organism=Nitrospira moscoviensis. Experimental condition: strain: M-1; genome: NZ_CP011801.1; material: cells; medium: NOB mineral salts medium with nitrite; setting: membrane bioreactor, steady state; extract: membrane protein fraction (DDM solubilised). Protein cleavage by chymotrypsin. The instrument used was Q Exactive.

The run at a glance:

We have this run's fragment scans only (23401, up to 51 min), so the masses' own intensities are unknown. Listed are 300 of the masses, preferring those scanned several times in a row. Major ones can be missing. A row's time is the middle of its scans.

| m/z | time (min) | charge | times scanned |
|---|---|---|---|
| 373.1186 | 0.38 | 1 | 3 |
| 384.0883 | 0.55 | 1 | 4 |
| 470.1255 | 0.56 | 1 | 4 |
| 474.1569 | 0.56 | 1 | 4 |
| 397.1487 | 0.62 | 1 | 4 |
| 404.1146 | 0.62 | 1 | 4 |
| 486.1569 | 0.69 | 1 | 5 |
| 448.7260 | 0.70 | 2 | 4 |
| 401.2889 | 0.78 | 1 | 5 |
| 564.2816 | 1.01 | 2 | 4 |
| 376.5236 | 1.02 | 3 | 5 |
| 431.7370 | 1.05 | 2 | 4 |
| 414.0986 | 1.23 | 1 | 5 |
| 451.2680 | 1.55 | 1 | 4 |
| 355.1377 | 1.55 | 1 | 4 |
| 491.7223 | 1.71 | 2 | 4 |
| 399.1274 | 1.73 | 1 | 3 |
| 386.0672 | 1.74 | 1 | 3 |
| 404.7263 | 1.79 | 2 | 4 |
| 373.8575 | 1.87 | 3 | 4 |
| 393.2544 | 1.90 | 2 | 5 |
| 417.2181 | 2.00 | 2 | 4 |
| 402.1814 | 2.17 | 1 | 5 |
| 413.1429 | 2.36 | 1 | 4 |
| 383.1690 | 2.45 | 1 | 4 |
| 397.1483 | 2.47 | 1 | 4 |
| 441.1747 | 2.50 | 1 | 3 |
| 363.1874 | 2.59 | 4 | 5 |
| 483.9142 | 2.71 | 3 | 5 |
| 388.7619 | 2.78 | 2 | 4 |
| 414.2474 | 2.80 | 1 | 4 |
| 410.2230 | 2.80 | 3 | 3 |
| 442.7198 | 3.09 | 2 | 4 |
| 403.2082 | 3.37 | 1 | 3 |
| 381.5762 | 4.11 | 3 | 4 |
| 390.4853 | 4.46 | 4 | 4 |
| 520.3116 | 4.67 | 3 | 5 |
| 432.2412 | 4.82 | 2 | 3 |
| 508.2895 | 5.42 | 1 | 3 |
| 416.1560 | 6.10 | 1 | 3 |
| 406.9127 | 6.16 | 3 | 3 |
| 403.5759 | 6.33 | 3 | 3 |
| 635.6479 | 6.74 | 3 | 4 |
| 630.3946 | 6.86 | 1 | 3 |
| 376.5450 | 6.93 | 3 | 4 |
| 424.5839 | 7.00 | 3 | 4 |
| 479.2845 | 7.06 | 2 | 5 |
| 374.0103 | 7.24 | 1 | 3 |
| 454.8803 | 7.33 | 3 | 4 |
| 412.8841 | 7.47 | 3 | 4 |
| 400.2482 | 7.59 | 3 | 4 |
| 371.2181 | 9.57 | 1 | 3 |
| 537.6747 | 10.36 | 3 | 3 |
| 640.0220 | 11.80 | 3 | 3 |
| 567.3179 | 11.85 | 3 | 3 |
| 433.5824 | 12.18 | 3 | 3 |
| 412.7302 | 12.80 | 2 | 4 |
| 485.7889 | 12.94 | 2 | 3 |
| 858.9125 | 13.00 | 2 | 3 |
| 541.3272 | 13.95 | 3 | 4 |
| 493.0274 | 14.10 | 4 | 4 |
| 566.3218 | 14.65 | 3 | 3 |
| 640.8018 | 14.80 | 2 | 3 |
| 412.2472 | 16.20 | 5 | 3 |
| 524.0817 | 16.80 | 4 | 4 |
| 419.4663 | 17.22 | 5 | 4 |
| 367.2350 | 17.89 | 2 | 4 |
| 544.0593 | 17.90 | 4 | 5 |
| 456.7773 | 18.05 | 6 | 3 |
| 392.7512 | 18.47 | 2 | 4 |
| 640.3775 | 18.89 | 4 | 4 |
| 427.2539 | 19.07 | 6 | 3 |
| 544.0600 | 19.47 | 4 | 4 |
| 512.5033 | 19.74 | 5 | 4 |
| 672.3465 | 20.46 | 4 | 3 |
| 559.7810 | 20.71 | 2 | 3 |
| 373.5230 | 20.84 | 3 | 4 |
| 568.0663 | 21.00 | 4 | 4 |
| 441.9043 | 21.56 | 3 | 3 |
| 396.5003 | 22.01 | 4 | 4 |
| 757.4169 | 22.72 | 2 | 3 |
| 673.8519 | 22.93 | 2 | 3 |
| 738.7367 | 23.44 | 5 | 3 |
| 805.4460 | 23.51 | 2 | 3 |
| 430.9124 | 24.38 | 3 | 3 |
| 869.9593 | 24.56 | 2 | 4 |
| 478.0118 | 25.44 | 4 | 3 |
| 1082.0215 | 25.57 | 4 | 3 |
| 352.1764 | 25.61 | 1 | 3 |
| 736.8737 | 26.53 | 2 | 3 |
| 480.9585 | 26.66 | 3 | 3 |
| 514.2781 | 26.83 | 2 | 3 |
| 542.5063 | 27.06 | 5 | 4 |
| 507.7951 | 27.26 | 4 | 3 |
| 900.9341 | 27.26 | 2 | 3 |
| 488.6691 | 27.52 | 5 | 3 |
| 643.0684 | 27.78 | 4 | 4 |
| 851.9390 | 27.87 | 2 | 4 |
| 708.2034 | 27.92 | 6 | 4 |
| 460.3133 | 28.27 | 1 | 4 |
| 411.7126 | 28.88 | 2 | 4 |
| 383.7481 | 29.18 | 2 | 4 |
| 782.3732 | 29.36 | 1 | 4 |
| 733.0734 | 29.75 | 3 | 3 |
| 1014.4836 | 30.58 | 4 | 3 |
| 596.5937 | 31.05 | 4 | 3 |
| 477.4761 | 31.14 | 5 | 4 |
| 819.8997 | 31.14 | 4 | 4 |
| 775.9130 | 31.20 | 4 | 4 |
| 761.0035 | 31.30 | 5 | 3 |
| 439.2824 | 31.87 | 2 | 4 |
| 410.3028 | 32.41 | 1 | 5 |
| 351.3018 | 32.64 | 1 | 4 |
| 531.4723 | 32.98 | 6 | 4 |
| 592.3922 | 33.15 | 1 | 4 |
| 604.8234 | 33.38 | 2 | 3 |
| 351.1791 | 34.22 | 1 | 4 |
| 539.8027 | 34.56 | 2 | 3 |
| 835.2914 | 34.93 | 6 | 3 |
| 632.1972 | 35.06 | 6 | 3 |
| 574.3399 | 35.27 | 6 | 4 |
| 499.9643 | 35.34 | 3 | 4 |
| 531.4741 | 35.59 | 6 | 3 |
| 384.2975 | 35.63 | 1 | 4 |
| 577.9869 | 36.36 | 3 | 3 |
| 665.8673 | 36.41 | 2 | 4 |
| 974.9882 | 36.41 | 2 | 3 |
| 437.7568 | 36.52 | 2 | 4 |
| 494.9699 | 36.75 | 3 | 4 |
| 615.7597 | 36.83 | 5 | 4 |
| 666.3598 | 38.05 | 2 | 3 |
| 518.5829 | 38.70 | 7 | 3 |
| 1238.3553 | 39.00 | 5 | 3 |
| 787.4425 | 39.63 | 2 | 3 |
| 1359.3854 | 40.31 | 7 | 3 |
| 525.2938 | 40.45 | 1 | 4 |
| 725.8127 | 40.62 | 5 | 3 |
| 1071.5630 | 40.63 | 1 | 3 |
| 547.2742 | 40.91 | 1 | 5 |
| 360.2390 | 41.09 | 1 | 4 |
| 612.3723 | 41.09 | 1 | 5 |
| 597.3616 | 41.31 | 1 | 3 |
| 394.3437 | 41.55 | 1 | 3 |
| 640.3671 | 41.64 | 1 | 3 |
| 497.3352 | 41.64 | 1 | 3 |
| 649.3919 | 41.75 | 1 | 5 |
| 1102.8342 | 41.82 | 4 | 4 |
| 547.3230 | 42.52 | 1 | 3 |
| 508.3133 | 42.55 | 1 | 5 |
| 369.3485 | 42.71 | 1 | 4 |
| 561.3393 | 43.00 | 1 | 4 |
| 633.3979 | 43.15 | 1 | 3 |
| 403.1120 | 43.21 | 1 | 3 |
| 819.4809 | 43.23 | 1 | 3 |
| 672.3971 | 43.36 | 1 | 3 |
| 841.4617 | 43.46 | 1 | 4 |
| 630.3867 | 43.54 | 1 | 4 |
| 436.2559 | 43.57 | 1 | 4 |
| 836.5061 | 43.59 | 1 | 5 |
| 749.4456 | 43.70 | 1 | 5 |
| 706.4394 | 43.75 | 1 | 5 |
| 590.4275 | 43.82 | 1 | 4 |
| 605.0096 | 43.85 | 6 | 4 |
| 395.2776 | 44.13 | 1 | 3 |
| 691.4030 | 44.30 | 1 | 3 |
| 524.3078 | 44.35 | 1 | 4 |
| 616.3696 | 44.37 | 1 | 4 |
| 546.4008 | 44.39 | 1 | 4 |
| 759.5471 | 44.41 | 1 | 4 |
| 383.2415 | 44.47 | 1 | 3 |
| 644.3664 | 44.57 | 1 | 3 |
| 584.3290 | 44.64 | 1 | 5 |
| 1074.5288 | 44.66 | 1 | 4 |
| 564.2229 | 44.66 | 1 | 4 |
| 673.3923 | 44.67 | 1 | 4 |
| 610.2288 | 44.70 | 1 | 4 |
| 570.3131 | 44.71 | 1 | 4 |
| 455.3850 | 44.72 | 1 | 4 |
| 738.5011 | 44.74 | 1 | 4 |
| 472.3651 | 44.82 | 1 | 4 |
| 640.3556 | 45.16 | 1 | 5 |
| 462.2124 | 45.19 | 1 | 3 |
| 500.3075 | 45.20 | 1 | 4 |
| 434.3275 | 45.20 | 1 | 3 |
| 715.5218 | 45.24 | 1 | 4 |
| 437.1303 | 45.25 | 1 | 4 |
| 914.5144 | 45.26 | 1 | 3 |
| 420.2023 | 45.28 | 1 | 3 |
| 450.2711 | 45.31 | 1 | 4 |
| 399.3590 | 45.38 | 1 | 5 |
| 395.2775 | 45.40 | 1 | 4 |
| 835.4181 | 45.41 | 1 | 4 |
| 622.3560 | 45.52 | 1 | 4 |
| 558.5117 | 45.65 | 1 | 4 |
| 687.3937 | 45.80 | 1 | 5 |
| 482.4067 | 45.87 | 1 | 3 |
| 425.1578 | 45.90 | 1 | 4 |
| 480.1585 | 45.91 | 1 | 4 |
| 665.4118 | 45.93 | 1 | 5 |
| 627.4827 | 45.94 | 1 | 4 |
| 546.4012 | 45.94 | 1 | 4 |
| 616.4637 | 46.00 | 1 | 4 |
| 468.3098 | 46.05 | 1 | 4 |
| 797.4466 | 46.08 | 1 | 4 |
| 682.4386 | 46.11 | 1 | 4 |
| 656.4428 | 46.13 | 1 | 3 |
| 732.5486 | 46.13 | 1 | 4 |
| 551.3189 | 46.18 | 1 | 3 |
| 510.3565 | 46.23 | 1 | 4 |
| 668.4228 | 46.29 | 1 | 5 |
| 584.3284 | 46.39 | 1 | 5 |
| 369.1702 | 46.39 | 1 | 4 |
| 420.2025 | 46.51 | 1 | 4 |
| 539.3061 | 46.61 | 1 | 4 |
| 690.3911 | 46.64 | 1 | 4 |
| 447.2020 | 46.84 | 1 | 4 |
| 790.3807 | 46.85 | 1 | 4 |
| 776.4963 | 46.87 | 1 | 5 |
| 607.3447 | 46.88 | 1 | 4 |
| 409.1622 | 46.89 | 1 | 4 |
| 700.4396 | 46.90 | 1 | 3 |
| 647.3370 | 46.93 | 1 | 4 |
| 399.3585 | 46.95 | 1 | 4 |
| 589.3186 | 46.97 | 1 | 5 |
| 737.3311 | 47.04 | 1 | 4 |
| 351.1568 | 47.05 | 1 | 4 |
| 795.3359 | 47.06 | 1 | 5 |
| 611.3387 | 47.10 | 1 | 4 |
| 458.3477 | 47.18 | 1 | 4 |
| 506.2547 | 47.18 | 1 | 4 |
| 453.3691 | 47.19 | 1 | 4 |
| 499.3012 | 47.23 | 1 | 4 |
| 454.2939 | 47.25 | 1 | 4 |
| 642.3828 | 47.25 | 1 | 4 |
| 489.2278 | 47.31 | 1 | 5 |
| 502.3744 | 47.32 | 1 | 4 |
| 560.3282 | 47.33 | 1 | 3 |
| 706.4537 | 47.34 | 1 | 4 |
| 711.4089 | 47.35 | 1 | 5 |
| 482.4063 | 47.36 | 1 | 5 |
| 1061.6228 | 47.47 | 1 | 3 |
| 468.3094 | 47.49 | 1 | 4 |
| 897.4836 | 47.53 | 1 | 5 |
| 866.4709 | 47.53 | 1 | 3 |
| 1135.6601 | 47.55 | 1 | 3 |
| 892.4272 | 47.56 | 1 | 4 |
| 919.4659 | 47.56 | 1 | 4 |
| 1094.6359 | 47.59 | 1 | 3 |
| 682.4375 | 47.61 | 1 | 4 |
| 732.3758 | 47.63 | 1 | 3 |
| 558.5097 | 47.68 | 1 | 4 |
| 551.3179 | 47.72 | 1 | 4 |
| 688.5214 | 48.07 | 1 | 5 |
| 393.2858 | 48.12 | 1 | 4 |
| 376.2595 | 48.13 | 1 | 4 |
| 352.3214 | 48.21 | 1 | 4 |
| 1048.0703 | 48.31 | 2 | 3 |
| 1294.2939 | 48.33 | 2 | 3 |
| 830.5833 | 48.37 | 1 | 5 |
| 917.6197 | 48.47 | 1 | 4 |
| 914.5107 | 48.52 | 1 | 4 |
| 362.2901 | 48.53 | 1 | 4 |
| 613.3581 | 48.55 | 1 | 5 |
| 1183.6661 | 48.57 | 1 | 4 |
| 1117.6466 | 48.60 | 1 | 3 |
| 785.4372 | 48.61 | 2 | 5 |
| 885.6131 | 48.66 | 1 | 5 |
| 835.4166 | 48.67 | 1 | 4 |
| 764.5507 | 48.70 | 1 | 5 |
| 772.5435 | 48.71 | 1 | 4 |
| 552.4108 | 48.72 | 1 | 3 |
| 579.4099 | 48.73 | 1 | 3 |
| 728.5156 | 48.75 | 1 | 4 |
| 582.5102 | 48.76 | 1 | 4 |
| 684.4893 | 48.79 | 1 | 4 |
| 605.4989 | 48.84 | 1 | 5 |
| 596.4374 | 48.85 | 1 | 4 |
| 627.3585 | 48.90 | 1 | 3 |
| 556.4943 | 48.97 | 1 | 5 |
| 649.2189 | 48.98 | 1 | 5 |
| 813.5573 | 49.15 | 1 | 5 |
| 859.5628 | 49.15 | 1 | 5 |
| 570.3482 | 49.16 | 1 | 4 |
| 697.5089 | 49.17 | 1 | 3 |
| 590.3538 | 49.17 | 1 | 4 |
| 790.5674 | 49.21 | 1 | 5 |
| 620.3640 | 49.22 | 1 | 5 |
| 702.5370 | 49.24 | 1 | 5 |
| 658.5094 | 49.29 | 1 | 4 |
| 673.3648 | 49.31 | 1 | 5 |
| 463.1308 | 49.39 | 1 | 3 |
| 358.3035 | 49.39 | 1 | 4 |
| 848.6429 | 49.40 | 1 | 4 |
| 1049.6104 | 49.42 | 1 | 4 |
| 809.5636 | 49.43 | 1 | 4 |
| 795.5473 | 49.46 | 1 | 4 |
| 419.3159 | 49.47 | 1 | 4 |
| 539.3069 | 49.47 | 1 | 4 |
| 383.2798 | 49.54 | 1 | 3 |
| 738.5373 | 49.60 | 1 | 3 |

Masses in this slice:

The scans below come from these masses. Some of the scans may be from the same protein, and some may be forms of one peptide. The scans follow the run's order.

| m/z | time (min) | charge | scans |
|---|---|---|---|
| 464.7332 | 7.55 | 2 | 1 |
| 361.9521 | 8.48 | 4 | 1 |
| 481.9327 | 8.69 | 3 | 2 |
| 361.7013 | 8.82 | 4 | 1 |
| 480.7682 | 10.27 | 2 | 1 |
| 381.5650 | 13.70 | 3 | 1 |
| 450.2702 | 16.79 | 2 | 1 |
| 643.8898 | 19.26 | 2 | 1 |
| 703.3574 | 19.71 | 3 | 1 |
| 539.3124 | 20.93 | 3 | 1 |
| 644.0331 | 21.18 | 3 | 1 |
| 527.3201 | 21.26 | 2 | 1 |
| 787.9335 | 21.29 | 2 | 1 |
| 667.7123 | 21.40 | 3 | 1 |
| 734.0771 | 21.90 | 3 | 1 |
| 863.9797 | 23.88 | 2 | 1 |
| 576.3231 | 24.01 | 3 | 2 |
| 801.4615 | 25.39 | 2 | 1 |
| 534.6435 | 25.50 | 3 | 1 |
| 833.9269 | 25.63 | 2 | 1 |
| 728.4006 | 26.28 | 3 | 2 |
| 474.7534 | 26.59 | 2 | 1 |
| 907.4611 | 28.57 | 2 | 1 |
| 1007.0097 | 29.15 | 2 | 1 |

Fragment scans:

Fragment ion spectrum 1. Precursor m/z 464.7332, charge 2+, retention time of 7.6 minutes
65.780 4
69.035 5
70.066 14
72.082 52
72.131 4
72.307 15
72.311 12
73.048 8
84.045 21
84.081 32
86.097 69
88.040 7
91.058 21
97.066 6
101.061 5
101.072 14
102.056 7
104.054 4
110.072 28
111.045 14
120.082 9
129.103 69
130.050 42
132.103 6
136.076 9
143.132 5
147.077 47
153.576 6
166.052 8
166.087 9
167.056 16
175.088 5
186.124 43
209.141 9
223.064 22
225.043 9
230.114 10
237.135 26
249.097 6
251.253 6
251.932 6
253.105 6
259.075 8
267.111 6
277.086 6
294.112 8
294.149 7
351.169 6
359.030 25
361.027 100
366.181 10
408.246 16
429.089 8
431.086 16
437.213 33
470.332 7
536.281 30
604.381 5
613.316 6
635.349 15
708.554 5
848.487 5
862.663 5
Peak labels: y1 +Q (147.08); y2 +M[Oxidation] (294.11); b2 +VH (237.14); b3 +E (366.18); b4 +A (437.21); b5 +V (536.28); b6 +V (635.35); y1-NH3 (130.05); y2-CH4SO (230.11); y2-NH3 (277.09); a2 (209.14); immonium V (72.08); immonium E-H2O (84.05); immonium Q (101.07); immonium E (102.06); immonium M (104.05); immonium H (110.07)
Candidate sequences:
1. VHEAVVM[Oxidation]Q: 99%

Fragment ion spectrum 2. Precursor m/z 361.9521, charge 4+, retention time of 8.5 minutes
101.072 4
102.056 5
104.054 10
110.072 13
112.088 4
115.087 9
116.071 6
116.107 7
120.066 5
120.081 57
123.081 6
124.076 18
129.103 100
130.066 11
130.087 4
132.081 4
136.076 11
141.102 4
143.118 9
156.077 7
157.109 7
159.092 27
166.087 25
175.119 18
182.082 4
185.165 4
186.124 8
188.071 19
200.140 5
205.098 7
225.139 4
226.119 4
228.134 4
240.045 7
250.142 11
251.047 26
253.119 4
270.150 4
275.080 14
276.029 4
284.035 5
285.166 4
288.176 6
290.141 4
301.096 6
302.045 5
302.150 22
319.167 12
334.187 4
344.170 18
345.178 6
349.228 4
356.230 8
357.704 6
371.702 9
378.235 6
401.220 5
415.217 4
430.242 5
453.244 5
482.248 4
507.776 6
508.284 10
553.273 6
Peak labels: y1 +W (205.10); y2 +P (302.15); y3 +K (430.24); b2(2+) +RR (157.11); b4(2+) +GE (250.14); b7(2+) +VSG (371.70); b8(2+) +S (415.22); b10(2+) +GK (507.78); b4-NH3 (482.25); b6-H2O(2+) (334.19); immonium E (102.06); immonium R-NH3 (112.09); immonium W (159.09)
Candidate sequences:
1. RRGEVSGSGKKPW with an M+1 precursor: 98%

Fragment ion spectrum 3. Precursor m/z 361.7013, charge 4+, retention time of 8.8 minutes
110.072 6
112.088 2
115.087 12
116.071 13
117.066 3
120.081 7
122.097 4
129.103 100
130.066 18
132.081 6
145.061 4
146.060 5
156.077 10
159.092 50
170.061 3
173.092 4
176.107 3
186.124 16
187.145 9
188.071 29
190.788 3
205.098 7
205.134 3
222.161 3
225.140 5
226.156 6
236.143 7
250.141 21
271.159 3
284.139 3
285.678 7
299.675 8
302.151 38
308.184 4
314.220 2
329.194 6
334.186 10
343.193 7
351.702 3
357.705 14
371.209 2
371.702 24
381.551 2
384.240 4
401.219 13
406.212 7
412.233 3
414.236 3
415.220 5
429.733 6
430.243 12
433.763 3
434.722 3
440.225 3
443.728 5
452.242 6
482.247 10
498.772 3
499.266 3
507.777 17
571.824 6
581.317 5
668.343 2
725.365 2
Peak labels: y1 +W (205.10); y2 +P (302.15); y3 +K (430.24); y5(2+) +GK (308.18); y6(2+) +S (351.70); b4(2+) (250.14); b5(2+) +V (299.68); b6(2+) +S (343.19); b7(2+) +G (371.70); b8(2+) +S (415.22); b9(2+) +G (443.73); b10(2+) +K (507.78); b11(2+) +K (571.82); b11(3+) (381.55); y2-H2O (284.14); y3-H2O (412.23); y4-NH3(2+) (271.16); y7-H2O(2+) (371.21); b4-NH3 (482.25); b5-NH3 (581.32); b6-NH3 (668.34); b6-H2O(2+) (334.19); b7-NH3 (725.37); b8-H2O(2+) (406.21); b9-H2O(2+) (434.72); b10-H2O(2+) (498.77); SG-CO internal (117.07); SG internal (145.06); GK internal (186.12); KP internal (226.16); GKK internal (314.22); immonium R-NH3 (112.09); immonium W (159.09)
Candidate sequences:
1. RRGEVSGSGKKPW: 99%

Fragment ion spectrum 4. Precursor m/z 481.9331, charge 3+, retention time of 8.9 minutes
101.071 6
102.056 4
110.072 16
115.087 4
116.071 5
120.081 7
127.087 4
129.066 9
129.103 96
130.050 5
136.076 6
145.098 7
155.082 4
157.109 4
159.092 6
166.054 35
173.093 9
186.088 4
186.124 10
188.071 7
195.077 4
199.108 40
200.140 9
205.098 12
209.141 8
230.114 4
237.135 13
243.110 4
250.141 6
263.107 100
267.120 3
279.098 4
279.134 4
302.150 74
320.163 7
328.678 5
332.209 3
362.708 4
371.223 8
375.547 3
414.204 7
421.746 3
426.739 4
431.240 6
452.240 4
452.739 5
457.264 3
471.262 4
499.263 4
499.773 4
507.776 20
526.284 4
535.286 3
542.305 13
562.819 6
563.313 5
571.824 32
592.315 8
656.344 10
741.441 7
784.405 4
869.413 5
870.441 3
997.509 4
Same neutral mass as scan 3, at another charge and at about the same time. Shared peaks include scan 3's b4(2+), b10(2+), b11(2+), y1 and y2.
Peak labels: y1 +W (205.10); y2 +P (302.15); b2(2+) +RR (157.11); b4(2+) +GE (250.14); b10(2+) (507.78); b11(2+) +K (571.82); b10-NH3(2+) (499.26); b11-H2O(2+) (562.82); b11-NH3(2+) (563.31); immonium E (102.06); immonium W (159.09)
Candidate sequences:
1. RRGEVSGSGKKPW: 90%

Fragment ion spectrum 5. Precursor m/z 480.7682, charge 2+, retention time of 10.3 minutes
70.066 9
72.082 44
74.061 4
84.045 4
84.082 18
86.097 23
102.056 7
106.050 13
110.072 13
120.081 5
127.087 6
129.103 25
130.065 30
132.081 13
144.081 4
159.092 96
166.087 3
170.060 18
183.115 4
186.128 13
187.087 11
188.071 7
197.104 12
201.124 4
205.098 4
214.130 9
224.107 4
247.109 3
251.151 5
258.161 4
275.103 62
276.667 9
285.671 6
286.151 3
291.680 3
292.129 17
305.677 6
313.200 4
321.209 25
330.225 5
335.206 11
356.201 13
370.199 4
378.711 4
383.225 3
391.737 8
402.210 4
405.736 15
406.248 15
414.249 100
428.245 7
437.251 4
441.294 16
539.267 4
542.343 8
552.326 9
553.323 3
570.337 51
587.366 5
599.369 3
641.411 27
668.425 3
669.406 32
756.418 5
Peak labels: y1 +S (106.05); y2 +W (292.13); b2 +GR (214.13); b3 +V (313.20); b4 +K (441.29); b5 +E (570.34); b5(2+) (285.67); b6 +V (669.41); b6(2+) (335.21); b7(2+) +W (428.25); b2-NH3 (197.10); b5-H2O (552.33); b5-H2O(2+) (276.67); a5 (542.34); a6 (641.41); immonium V (72.08); immonium E-H2O (84.05); immonium K-NH3 (84.08); immonium E (102.06); immonium W (159.09)
Candidate sequences:
1. GRVKEVWS: 99%

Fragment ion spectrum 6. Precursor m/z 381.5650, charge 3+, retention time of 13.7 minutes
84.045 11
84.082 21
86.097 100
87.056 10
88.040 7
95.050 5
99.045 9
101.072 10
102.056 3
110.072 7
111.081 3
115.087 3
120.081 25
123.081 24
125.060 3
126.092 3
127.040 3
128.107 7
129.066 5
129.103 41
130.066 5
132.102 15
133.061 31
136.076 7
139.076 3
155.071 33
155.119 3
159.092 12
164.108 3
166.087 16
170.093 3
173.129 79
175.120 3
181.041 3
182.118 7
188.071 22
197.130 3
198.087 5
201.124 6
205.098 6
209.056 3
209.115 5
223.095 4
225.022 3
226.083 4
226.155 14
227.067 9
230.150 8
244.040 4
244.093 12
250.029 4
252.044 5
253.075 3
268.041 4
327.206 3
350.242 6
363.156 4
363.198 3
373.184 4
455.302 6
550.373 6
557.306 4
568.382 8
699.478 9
Peak labels: y1 +L (132.10); y6 (699.48); y6(2+) (350.24); b2 +SL (201.12); a2 (173.13); PKTKI internal (568.38); immonium Q-NH3 (84.05); immonium K-NH3 (84.08); immonium L/I (86.10); immonium D (88.04); immonium Q (101.07)
Candidate sequences:
1. SLDQPKTKIL: 85%

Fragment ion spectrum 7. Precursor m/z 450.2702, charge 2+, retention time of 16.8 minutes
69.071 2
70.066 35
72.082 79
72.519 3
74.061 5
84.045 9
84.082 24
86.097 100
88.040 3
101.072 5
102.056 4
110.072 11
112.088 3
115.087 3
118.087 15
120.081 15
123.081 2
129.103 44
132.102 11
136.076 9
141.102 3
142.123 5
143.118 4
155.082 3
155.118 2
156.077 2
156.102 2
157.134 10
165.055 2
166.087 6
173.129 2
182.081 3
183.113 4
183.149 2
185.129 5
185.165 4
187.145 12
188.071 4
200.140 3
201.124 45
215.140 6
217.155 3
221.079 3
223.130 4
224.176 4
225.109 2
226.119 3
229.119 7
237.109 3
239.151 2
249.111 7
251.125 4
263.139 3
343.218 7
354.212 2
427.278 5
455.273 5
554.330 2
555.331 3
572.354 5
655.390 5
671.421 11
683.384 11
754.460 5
Peak labels: y1 +V (118.09); y2 +V (217.16); y5 +RAQ (572.35); y6 +V (671.42); b2 +DI (229.12); b5 +VRA (555.33); b6 +Q (683.38); a1 (88.04); a2 (201.12); a6 (655.39); VRAQ internal (455.27); immonium V (72.08); immonium Q-NH3 (84.05); immonium L/I (86.10); immonium Q (101.07); immonium R-NH3 (112.09)
Candidate sequences:
1. DIVRAQVV: 60%

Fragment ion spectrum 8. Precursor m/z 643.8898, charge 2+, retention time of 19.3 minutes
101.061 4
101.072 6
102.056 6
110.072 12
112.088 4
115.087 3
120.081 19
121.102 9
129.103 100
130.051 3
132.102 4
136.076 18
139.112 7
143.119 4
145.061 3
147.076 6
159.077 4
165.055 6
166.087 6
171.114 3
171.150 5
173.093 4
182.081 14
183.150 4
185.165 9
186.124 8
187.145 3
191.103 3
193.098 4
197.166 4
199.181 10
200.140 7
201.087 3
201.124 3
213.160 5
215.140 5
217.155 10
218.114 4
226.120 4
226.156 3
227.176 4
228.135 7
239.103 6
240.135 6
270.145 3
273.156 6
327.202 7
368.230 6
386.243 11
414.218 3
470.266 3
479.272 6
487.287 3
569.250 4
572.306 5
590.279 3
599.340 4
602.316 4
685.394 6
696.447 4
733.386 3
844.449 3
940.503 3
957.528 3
Peak labels: y2 +VV (217.16); b2 +SG (145.06); b3 +K (273.16); b4 +L (386.24); b5 +T (487.29); b6 +D (602.32); b8 +NK (844.45); b9 +L (957.53); b9(2+) (479.27); b4-H2O (368.23); b5-NH3 (470.27); b8-NH3(2+) (414.22); b9-NH3 (940.50)
Candidate sequences:
1. SGKLTDNKLIVV: 90%

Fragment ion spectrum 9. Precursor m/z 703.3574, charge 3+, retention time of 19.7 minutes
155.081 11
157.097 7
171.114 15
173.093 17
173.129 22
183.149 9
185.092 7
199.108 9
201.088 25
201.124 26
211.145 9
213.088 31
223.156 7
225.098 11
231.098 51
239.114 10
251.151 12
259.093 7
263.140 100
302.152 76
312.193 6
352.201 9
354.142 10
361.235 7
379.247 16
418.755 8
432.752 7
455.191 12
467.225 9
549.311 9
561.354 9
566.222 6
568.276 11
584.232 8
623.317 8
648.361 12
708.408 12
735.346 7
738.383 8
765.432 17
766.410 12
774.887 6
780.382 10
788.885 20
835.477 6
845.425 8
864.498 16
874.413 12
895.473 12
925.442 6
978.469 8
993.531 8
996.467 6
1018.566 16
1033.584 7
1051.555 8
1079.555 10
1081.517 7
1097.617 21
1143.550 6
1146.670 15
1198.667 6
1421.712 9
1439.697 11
Peak labels: b3 +KIH (379.25); b6 +SIE (708.41); b7 +G (765.43); b8 +V (864.50); b8(2+) (432.75); b9 +E (993.53); b13 (1439.70); b14(2+) +H (788.89); b15(2+) +I (845.43); y2-H2O (231.10); b3-H2O (361.24); b5-H2O (561.35); b13-H2O (1421.71); b14-NH3(2+) (780.38); THI internal (352.20); DTH internal (354.14); TDTH internal (455.19); HSIE internal (467.23)
Candidate sequences:
1. KIHSIEGVEETDTHIVAET: 90%

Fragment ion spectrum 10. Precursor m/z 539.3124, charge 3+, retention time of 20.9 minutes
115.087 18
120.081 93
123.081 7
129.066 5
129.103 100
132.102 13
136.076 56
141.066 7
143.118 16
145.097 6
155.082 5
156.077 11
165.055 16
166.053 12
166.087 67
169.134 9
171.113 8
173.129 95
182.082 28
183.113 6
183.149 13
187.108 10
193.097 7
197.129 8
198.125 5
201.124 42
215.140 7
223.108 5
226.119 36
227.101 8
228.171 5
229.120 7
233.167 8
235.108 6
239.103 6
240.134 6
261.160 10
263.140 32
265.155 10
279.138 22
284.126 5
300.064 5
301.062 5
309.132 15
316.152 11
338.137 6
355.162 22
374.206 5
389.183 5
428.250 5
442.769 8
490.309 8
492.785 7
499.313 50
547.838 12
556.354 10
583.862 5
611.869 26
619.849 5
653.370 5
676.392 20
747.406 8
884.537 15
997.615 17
Peak labels: y1 +F (166.09); y2 +V (265.16); b8 (884.54); b8(2+) (442.77); b9 +L (997.62); b9(2+) (499.31); b10(2+) +P (547.84); b11(2+) +Q (611.87); b12(2+) +E (676.39); b9-H2O(2+) (490.31); TVD internal (316.15); PQE internal (355.16); immonium F (120.08)
Candidate sequences:
1. KRKVGTVDLPQEVF: 90%

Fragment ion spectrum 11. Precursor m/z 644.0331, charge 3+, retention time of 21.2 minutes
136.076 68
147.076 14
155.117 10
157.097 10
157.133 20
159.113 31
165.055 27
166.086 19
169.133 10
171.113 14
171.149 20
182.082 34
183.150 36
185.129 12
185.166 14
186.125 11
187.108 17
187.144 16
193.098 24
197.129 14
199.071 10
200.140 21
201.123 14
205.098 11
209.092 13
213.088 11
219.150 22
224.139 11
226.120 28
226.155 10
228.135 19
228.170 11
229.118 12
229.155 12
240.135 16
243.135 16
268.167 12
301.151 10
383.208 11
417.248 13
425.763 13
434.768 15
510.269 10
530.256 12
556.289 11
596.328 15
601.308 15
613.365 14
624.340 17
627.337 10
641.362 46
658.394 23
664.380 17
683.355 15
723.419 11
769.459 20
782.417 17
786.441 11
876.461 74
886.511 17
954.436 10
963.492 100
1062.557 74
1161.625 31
Peak labels: y1 +Y (182.08); y5 (664.38); y7 +PD (876.46); y8 +S (963.49); y9 +V (1062.56); y10 +V (1161.63); b6 (641.36); b7 +K (769.46); b8(2+) +V (434.77); b2-NH3 (226.12); b6-NH3 (624.34); b8-H2O(2+) (425.76); a6 (613.37); GV internal (157.10); VS-CO internal (159.11); VS internal (187.11); NL-CO internal (200.14); PD internal (213.09); NL internal (228.14); VK internal (228.17); LE internal (243.14); immonium Y (136.08)
Candidate sequences:
1. KNLEGVKVVSPDRLNVY: 99%

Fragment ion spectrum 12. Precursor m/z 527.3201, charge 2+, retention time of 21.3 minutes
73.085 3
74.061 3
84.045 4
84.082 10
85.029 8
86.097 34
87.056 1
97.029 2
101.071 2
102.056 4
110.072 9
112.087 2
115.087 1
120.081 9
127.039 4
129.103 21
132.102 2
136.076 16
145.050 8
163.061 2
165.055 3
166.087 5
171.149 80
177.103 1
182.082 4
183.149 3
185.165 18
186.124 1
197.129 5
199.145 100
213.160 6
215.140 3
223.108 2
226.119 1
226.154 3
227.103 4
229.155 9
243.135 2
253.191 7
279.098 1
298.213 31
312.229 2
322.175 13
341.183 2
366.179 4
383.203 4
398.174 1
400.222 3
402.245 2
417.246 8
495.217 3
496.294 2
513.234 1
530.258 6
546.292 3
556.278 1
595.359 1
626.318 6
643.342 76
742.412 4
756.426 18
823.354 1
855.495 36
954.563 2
Peak labels: y1 +L (132.10); y3 +RE (417.25); y4 +E (546.29); y5 +P (643.34); y5(2+) (322.18); y6 +I (756.43); y7 +V (855.50); y8 +V (954.56); b2 +VV (199.15); b3 +V (298.21); y2-H2O (243.14); y3-NH3 (400.22); y5-NH3 (626.32); a2 (171.15); VI-CO internal (185.17); VI internal (213.16); PE internal (227.10); VVI internal (312.23); PER internal (383.20); immonium E-H2O (84.05); immonium L/I (86.10); immonium E (102.06); immonium R-NH3 (112.09)
Candidate sequences:
1. VVVIPEREL: 99%

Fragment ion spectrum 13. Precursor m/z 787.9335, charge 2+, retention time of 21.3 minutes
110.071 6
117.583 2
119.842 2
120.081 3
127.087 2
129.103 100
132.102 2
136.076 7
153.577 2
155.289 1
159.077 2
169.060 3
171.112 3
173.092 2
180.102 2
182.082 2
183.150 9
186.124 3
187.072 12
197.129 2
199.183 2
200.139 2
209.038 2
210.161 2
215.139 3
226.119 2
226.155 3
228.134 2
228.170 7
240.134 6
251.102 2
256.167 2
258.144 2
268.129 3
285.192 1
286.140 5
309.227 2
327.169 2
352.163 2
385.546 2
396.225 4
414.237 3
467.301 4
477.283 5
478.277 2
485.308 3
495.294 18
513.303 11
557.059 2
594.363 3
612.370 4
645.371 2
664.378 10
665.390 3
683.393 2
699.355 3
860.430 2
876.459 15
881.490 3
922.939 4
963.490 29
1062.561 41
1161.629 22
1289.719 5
Compared with scan 11, the neutral mass is about 355.23 Da lighter. Recurring here: scan 11's y1, y5, y7, y8, y9 and y10. Moved by the same mass: scan 11's b6 to 286.14 (b3 here), b7 to 414.24 (b4 here).
Peak labels: y1 +Y (182.08); y5 (664.38); y7 +PD (876.46); y8 +S (963.49); y9 +V (1062.56); y10 +V (1161.63); y11 +K (1289.72); y11(2+) (645.37); b2 +EG (187.07); b3 +V (286.14); b4 +K (414.24); b5 +V (513.30); b6 +V (612.37); b2-H2O (169.06); b3-H2O (268.13); b4-H2O (396.23); b5-H2O (495.29); b6-H2O (594.36); a2 (159.08); a3 (258.14); a5 (485.31); LN-CO internal (200.14); LN internal (228.13); VK internal (228.17); GVK internal (285.19); immonium Y (136.08)
Candidate sequences:
1. EGVKVVSPDRLNVY: 99%

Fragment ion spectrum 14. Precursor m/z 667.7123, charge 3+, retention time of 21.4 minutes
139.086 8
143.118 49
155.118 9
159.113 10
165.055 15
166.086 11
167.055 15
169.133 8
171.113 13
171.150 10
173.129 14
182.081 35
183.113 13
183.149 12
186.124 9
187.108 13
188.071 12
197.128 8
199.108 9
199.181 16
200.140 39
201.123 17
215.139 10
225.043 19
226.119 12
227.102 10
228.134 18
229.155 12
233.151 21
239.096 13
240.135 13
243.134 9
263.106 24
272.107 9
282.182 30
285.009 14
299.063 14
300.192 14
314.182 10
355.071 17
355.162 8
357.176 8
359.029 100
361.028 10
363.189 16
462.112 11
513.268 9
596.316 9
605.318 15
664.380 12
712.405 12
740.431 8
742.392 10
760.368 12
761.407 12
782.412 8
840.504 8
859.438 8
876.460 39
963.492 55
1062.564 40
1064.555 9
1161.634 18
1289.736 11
Against scan 11, the neutral mass is about 71.04 Da heavier. Shared peaks include scan 11's y1, y5, y7, y8, y9 and y10. Shifted by that mass: scan 11's b6 to 712.41 (b7 here), b7 to 840.50 (b8 here).
Peak labels: y1 +Y (182.08); y5 (664.38); y7 +PD (876.46); y8 +S (963.49); y9 +V (1062.56); y10 +V (1161.63); y11 +K (1289.74); b2 +AK (200.14); b3 +N (314.18); b7 (712.41); b8 +K (840.50); y6-H2O (761.41); y7-NH3 (859.44); b2-NH3 (183.11); NLE internal (357.18); PDRLN internal (596.32)
Candidate sequences:
1. AKNLEGVKVVSPDRLNVY: 99%

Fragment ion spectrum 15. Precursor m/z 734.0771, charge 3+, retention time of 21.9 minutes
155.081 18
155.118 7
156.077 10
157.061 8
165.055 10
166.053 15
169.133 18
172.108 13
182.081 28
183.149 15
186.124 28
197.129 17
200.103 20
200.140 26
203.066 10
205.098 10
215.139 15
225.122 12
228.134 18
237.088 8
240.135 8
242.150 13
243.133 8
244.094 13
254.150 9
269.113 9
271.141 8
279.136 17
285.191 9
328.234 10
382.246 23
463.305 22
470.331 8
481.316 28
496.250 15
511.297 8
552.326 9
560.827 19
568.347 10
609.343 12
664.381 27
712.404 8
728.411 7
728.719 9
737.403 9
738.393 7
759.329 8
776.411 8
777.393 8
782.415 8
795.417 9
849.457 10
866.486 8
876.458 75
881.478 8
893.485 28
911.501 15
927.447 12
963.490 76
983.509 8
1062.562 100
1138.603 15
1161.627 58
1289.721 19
Against scan 14, this peptide measures about 199.09 Da heavier. The peaks in common include that scan's y1, y5, y7, y8, y9, y10 and y11. Moved by the same mass: scan 14's b7 to 911.50 (b9 here).
Peak labels: y1 +Y (182.08); y5 (664.38); y7 +PD (876.46); y8 +S (963.49); y9 +V (1062.56); y10 +V (1161.63); y11 +K (1289.72); b2 +QA (200.10); b3 +A (271.14); b9 (911.50); b5-NH3 (496.25); b9-H2O (893.49); b10-H2O(2+) (511.30); b11-H2O(2+) (560.83); a2 (172.11); AK internal (200.14); LE-CO internal (215.14); LE-H2O internal (225.12); NL internal (228.13); LE internal (243.13); GVK internal (285.19)
Candidate sequences:
1. QAAKNLEGVKVVSPDRLNVY: 90%

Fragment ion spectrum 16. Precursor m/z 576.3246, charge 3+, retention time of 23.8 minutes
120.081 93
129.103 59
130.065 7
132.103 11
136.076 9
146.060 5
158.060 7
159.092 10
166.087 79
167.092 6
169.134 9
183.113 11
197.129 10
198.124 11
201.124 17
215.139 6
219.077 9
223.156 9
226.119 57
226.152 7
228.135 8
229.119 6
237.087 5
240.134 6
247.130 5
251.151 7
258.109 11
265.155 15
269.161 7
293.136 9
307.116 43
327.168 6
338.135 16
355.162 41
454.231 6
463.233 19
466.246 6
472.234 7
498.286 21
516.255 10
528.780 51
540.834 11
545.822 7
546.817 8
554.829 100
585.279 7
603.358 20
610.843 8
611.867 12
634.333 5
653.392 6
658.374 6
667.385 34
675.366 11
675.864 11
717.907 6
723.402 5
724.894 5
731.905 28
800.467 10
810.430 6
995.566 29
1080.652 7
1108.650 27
Against scan 10, this peptide measures about 111.04 Da heavier. Shared peaks include that scan's y1 and y2. Moved by the same mass, divided by the ion's charge: scan 10's b8 to 995.57 (b9 here), b8(2+) to 498.29 (b9(2+) here), b9 to 1108.65 (b10 here), b9(2+) to 554.83 (b10(2+) here), b10(2+) to 603.36 (b11(2+) here).
Peak labels: y1 +F (166.09); y2 +V (265.16); b2 +[Gln->pyro-Glu]-QK (240.13); b9 (995.57); b9(2+) (498.29); b10 +L (1108.65); b10(2+) (554.83); b11(2+) +P (603.36); b12(2+) +Q (667.39); b13(2+) +E (731.91); b10-H2O(2+) (545.82); b12-H2O(2+) (658.37); a10 (1080.65); TV-H2O internal (183.11); PQ-CO internal (198.12); TV internal (201.12); PQ internal (226.12); DL internal (229.12); QE internal (258.11); PQE internal (355.16); DLPQ internal (454.23); immonium F (120.08); y1 isotope (167.09)
Candidate sequences:
1. [Gln->pyro-Glu]-QKRKVGTVDLPQEVF: 99%

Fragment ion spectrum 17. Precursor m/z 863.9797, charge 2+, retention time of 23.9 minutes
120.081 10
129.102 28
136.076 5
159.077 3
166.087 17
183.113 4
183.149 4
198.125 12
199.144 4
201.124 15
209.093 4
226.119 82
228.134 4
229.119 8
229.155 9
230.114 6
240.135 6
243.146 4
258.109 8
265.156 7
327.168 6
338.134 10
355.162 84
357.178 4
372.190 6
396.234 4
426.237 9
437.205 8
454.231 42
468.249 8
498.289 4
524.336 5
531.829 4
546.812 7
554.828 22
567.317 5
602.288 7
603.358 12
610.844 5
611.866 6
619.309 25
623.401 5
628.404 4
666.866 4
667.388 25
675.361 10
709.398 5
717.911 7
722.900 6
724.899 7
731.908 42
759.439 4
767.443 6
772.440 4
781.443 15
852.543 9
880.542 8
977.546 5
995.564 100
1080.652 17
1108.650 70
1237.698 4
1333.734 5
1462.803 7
The same neutral mass as scan 16, in a different charge state and at about the same time. The peaks in common include scan 16's b9(2+), b10, b10(2+), b11(2+), b12(2+), b13(2+), y1 and y2.
Peak labels: y1 +F (166.09); y2 +V (265.16); y5 +PQE (619.31); b2 +[Gln->pyro-Glu]-QK (240.14); b3 +R (396.23); b4 +K (524.34); b5 +V (623.40); b8 +GTV (880.54); b9 +D (995.56); b9(2+) (498.29); b10 +L (1108.65); b10(2+) (554.83); b11(2+) +P (603.36); b12(2+) +Q (667.39); b13 +E (1462.80); b13(2+) (731.91); b14(2+) +V (781.44); y5-NH3 (602.29); b9-H2O (977.55); b13-H2O(2+) (722.90); b14-H2O(2+) (772.44); a8 (852.54); a10 (1080.65); GT internal (159.08); TV-H2O internal (183.11); PQ-CO internal (198.13); TV internal (201.12); PQ internal (226.12); DL internal (229.12); QE-CO internal (230.11); QE internal (258.11); PQE internal (355.16); QEV internal (357.18); DLPQ internal (454.23); LPQE internal (468.25); immonium F (120.08)
Candidate sequences:
1. [Gln->pyro-Glu]-QKRKVGTVDLPQEVF: 99%

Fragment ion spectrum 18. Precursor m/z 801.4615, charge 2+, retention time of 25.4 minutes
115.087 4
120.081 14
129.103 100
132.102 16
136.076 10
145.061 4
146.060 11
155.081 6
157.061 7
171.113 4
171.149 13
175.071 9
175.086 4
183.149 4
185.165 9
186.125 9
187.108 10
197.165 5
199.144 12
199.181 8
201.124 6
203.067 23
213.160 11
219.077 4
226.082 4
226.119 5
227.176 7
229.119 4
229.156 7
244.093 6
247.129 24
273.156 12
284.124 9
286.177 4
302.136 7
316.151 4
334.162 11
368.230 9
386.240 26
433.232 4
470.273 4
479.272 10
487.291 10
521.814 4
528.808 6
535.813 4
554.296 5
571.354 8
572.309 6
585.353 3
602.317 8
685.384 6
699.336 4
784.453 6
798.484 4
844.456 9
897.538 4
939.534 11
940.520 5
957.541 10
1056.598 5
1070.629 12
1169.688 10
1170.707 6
Compared with scan 8, this peptide measures about 315.14 Da heavier. Shared peaks include scan 8's b2, b3, b4, b5, b6, b8, b9 and b9(2+).
Peak labels: y1 +L (132.10); y2 +D (247.13); y3 +S (334.16); y4 +V (433.23); b2 +SG (145.06); b3 +K (273.16); b4 +L (386.24); b5 +T (487.29); b6 +D (602.32); b8 +NK (844.46); b9 +L (957.54); b9(2+) (479.27); b10 +I (1070.63); b10(2+) (535.81); b11 +V (1169.69); b11(2+) (585.35); y2-H2O (229.12); y3-H2O (316.15); b4-H2O (368.23); b7-NH3 (699.34); b9-H2O (939.53); b9-NH3 (940.52); b9-H2O(2+) (470.27); VSD-H2O internal (284.12); VVS internal (286.18); VSD internal (302.14)
Candidate sequences:
1. SGKLTDNKLIVVSDL: 99%

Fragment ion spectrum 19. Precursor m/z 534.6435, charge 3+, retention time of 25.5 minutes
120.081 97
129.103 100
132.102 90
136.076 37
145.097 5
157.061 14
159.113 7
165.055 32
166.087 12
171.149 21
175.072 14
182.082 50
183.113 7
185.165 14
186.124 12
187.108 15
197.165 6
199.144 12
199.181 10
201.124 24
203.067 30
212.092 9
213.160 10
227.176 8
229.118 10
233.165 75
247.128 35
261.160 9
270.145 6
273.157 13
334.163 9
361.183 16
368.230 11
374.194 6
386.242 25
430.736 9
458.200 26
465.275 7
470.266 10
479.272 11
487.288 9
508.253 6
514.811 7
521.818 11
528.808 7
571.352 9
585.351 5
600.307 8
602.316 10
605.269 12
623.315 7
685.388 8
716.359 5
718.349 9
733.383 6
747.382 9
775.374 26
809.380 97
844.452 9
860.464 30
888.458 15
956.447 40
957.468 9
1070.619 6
Same neutral mass as scan 18, in a different charge state and at about the same time. Shared peaks include that scan's b6, b8, b9(2+), b10, b11(2+), y1, y2 and y3.
Peak labels: y1 +L (132.10); y2 +D (247.13); y3 +S (334.16); b3 +SGK (273.16); b4 +L (386.24); b5 +T (487.29); b6 +D (602.32); b7 +N (716.36); b8 +K (844.45); b9(2+) +L (479.27); b10 +I (1070.62); b11(2+) +V (585.35); y2-H2O (229.12); b4-H2O (368.23); b5-NH3 (470.27)
Candidate sequences:
1. SGKLTDNKLIVVSDL: 99%

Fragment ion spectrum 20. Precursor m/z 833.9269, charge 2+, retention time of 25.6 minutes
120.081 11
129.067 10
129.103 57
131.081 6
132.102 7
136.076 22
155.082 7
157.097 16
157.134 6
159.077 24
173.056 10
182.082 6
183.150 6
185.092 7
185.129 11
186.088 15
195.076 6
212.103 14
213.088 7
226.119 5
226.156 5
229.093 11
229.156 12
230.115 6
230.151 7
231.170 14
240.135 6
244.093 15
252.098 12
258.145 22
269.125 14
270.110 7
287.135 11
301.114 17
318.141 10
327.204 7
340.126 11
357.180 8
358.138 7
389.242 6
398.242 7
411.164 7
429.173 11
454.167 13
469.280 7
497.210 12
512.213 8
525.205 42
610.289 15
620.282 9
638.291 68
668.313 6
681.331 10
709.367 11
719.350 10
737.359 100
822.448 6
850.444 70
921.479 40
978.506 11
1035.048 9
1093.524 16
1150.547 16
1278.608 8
Peak labels: y1 +L (132.10); y2 +V (231.17); y4 +TG (389.24); b5 (454.17); b6 +A (525.21); b7 +L (638.29); b8 +V (737.36); b9 +I (850.44); b10 +A (921.48); b11 +G (978.51); b12 +D (1093.52); b13 +G (1150.55); b14 +Q (1278.61); b7-H2O (620.28); b8-H2O (719.35); b15-H2O(2+) (681.33); a6 (497.21); a8 (709.37); a9 (822.45); AG internal (129.07); GV-CO internal (129.10); TG-CO internal (131.08); GV internal (157.10); AL-CO internal (157.13); TG internal (159.08); GD internal (173.06); AL internal (185.13); GQ internal (186.09); QT-H2O internal (212.10); QT internal (230.12); TGV-H2O internal (240.14); AGD internal (244.09); TGV internal (258.15); GQT-H2O internal (269.13); GQT internal (287.14); DGQ internal (301.11); IAGD internal (357.18); GDGQ internal (358.14)
Candidate sequences:
1. SGGDHALVIAGDGQTGVL: 99%

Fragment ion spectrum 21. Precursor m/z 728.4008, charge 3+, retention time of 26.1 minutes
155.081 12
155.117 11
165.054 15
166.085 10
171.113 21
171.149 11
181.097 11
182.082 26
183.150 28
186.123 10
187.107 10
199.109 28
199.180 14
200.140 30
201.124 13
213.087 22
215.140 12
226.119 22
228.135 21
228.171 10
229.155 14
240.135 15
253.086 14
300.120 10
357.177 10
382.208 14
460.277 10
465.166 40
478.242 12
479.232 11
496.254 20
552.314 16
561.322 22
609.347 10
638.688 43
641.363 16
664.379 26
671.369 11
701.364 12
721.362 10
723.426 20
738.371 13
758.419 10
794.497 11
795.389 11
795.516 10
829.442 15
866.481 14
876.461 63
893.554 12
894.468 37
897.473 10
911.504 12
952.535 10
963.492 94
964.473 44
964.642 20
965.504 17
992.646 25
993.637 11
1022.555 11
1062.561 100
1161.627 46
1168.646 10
Against scan 15, this peptide measures about 17.03 Da lighter. Shared peaks include that scan's y1, y5, y7, y8, y9 and y10. Moved by the same mass: scan 15's b9 to 894.47.
Peak labels: y1 +Y (182.08); y5 (664.38); y7 +PD (876.46); y8 +S (963.49); y9 +V (1062.56); y10 +V (1161.63); b4 (382.21); b5 +N (496.25); b6 +L (609.35); b7 +E (738.37); b8 +G (795.39); b9 +V (894.47); b10 +K (1022.56); b11(2+) +V (561.32); b5-H2O (478.24); b5-NH3 (479.23); b7-NH3 (721.36); b11-H2O(2+) (552.31); a2 (155.08); a3 (226.12); VS internal (187.11); AK internal (200.14); PD internal (213.09); NL internal (228.14); VK internal (228.17); SPD internal (300.12); NLE internal (357.18)
Candidate sequences:
1. [Gln->pyro-Glu]-QAAKNLEGVKVVSPDRLNVY: 99%

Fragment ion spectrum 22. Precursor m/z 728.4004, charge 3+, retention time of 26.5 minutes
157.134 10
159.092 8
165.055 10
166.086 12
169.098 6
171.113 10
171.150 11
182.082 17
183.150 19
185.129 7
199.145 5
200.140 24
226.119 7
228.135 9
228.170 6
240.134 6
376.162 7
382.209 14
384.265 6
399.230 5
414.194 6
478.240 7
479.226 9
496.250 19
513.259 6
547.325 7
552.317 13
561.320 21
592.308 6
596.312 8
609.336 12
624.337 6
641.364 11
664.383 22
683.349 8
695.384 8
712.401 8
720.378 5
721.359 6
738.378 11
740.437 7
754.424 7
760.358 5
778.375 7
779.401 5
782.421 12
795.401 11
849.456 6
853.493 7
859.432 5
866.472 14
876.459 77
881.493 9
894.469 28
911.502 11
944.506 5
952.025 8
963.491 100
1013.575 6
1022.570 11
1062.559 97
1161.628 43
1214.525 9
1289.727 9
The same precursor as scan 21 and at about the same time. Recurring here: that scan's b10, b11(2+), y1, y5, y7, y8, y9 and y10.
Peak labels: y1 +Y (182.08); y5 (664.38); y6 +D (779.40); y7 +P (876.46); y8 +S (963.49); y9 +V (1062.56); y10 +V (1161.63); y11 +K (1289.73); b4 (382.21); b5 +N (496.25); b6 +L (609.34); b7 +E (738.38); b8 +G (795.40); b9 +V (894.47); b10 +K (1022.57); b11(2+) +V (561.32); b18(2+) (952.03); y7-NH3 (859.43); b5-H2O (478.24); b5-NH3 (479.23); b6-NH3 (592.31); b7-NH3 (721.36); b8-NH3 (778.38); b11-H2O(2+) (552.32); a3 (226.12); a9 (866.47); VV-CO internal (171.15); VV internal (199.15); AK internal (200.14); NL internal (228.14); VK internal (228.17); PDRLN internal (596.31); PDRLNV internal (695.38)
Candidate sequences:
1. [Gln->pyro-Glu]-QAAKNLEGVKVVSPDRLNVY: 99%

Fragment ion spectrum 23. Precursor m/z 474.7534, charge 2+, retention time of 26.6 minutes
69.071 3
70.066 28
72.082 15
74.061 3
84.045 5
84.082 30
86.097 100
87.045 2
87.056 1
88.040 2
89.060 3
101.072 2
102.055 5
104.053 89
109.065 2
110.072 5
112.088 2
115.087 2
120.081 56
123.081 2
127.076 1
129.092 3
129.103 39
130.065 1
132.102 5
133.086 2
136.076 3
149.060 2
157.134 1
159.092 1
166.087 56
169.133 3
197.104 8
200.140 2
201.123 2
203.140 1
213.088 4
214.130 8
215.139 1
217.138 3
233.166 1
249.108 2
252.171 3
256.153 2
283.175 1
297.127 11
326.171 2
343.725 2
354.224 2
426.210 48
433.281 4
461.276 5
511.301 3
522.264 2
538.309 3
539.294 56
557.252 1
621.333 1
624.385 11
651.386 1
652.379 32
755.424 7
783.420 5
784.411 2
Peak labels: y1 +F (166.09); y2 +M (297.13); b2 +GR (214.13); b4 +PD (426.21); b5 +I (539.29); b6 +I (652.38); b7 +M (783.42); b2-NH3 (197.10); b5-NH3 (522.26); a5 (511.30); a6 (624.39); a7 (755.42); PD internal (213.09); PDI internal (326.17); immonium P (70.07); immonium L/I (86.10); immonium D (88.04); immonium M (104.05); immonium R-NH3 (112.09); immonium F (120.08)
Candidate sequences:
1. GRPDIIMF: 99%

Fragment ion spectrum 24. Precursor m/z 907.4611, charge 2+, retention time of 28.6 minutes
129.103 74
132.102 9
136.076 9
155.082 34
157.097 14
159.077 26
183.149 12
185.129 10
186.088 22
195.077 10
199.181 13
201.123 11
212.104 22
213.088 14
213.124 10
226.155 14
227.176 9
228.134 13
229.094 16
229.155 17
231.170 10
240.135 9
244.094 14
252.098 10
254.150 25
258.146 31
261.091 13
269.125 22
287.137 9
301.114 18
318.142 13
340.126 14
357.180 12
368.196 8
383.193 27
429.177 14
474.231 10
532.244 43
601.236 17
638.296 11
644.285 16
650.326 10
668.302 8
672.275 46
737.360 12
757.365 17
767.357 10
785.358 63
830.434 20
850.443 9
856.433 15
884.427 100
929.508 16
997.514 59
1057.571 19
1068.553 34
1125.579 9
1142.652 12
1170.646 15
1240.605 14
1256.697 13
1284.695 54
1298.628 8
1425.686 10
Relative to scan 20, the neutral mass is about 147.07 Da heavier. Recurring here: scan 20's y1 and y2. Moved by the same mass: scan 20's b5 to 601.24 (b6 here), b6 to 672.28 (b7 here), b7 to 785.36 (b8 here), b8 to 884.43 (b9 here), b9 to 997.51 (b10 here).
Peak labels: y1 +L (132.10); y2 +V (231.17); y12 (1142.65); b6 (601.24); b7 +A (672.28); b8 +L (785.36); b9 +V (884.43); b10 +I (997.51); b11 +A (1068.55); b12 +G (1125.58); b13 +D (1240.61); b15 +GQ (1425.69); b8-H2O (767.36); a7 (644.29); a8 (757.37); a9 (856.43); TGV-H2O internal (240.14); AGD internal (244.09); TGV internal (258.15); GQT-H2O internal (269.13); GQT internal (287.14); DGQ internal (301.11); IAGD internal (357.18)
Candidate sequences:
1. FSGGDHALVIAGDGQTGVL: 99%

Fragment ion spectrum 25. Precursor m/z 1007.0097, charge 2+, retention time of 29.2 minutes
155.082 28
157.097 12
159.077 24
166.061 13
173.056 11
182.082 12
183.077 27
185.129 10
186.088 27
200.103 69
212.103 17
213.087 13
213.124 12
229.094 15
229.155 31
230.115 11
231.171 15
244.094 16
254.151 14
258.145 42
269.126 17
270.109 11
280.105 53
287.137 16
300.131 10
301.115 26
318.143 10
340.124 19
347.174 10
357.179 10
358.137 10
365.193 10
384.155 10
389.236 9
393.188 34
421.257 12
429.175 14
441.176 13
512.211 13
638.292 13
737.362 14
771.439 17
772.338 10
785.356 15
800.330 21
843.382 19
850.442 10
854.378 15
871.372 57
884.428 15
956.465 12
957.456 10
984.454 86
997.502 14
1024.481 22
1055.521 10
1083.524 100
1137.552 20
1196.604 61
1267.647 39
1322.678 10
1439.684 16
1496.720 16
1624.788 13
Compared with scan 24, the neutral mass is about 199.10 Da heavier. Shared peaks include that scan's y2. Shifted by that mass: scan 24's b6 to 800.33 (b8 here), b7 to 871.37 (b9 here), b8 to 984.45 (b10 here), b9 to 1083.52 (b11 here), b10 to 1196.60 (b12 here).
Peak labels: y2 +VL (231.17); y4 +TG (389.24); b2 +AQ (200.10); b3 +F (347.17); b8 (800.33); b9 +A (871.37); b10 +L (984.45); b11 +V (1083.52); b12 +I (1196.60); b13 +A (1267.65); b15 +GD (1439.68); b16 +G (1496.72); b17 +Q (1624.79); b2-NH3 (183.08); a8 (772.34); a10 (956.47); a11 (1055.52); AGD internal (244.09); TGV internal (258.15); GQT-H2O internal (269.13); GQT internal (287.14); DGQ internal (301.12); IAGD internal (357.18); GDGQ internal (358.14); HALV internal (421.26)
Candidate sequences:
1. AQFSGGDHALVIAGDGQTGVL: 99%

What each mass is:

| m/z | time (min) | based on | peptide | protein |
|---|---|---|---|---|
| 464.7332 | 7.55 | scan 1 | VHEAVVM[Oxidation]Q | rplD |
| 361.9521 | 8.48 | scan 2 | RRGEVSGSGKKPW with an M+1 precursor | rplD |
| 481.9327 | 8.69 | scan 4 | RRGEVSGSGKKPW | rplD |
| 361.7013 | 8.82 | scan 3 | RRGEVSGSGKKPW | rplD |
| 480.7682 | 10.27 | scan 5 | GRVKEVWS | rplD |
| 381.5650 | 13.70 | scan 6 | SLDQPKTKIL | rplD |
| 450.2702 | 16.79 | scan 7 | DIVRAQVV (uncertain) | rplD, if the peptide is right |
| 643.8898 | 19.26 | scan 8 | SGKLTDNKLIVV | rplD |
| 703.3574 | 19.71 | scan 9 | KIHSIEGVEETDTHIVAET | Putative Regulator protein, AsnC family (A0A0K2GCH1) |
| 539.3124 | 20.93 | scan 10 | KRKVGTVDLPQEVF | rplD |
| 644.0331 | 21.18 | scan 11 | KNLEGVKVVSPDRLNVY | rplD |
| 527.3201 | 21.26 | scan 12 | VVVIPEREL | rplD |
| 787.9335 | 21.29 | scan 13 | EGVKVVSPDRLNVY | rplD |
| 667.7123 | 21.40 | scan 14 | AKNLEGVKVVSPDRLNVY | rplD |
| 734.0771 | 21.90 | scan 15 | QAAKNLEGVKVVSPDRLNVY | rplD |
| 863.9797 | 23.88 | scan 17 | [Gln->pyro-Glu]-QKRKVGTVDLPQEVF | rplD |
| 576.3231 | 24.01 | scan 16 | [Gln->pyro-Glu]-QKRKVGTVDLPQEVF | rplD |
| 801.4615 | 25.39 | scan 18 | SGKLTDNKLIVVSDL | rplD |
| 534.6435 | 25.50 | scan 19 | SGKLTDNKLIVVSDL | rplD |
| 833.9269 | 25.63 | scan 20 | SGGDHALVIAGDGQTGVL | rplD |
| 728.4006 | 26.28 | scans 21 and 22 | [Gln->pyro-Glu]-QAAKNLEGVKVVSPDRLNVY | rplD |
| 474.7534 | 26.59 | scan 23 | GRPDIIMF | Putative Regulator protein, AsnC family (A0A0K2GCH1) |
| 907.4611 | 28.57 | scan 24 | FSGGDHALVIAGDGQTGVL | rplD |
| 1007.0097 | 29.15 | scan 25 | AQFSGGDHALVIAGDGQTGVL | rplD |

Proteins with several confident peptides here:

- Scans 1, 2, 3, 4, 5, 6, 8, 10, 11, 12, 13, 14, 15, 16, 17, 18, 19, 20, 21, 22, 24 and 25: 16 peptides of Large ribosomal subunit protein uL4 (rplD, A0A0K2G9L7). These scans cover residues 10-24, 33-40, 53-65, 115-139, 144-184 and 191-207 of its 207 residues. Scan 7 may belong here too.
- Scans 9 and 23: 2 peptides of Putative Regulator protein, AsnC family (NITMOv2_2239, A0A0K2GCH1). These scans cover residues 37-44 and 60-78 of its 78 residues.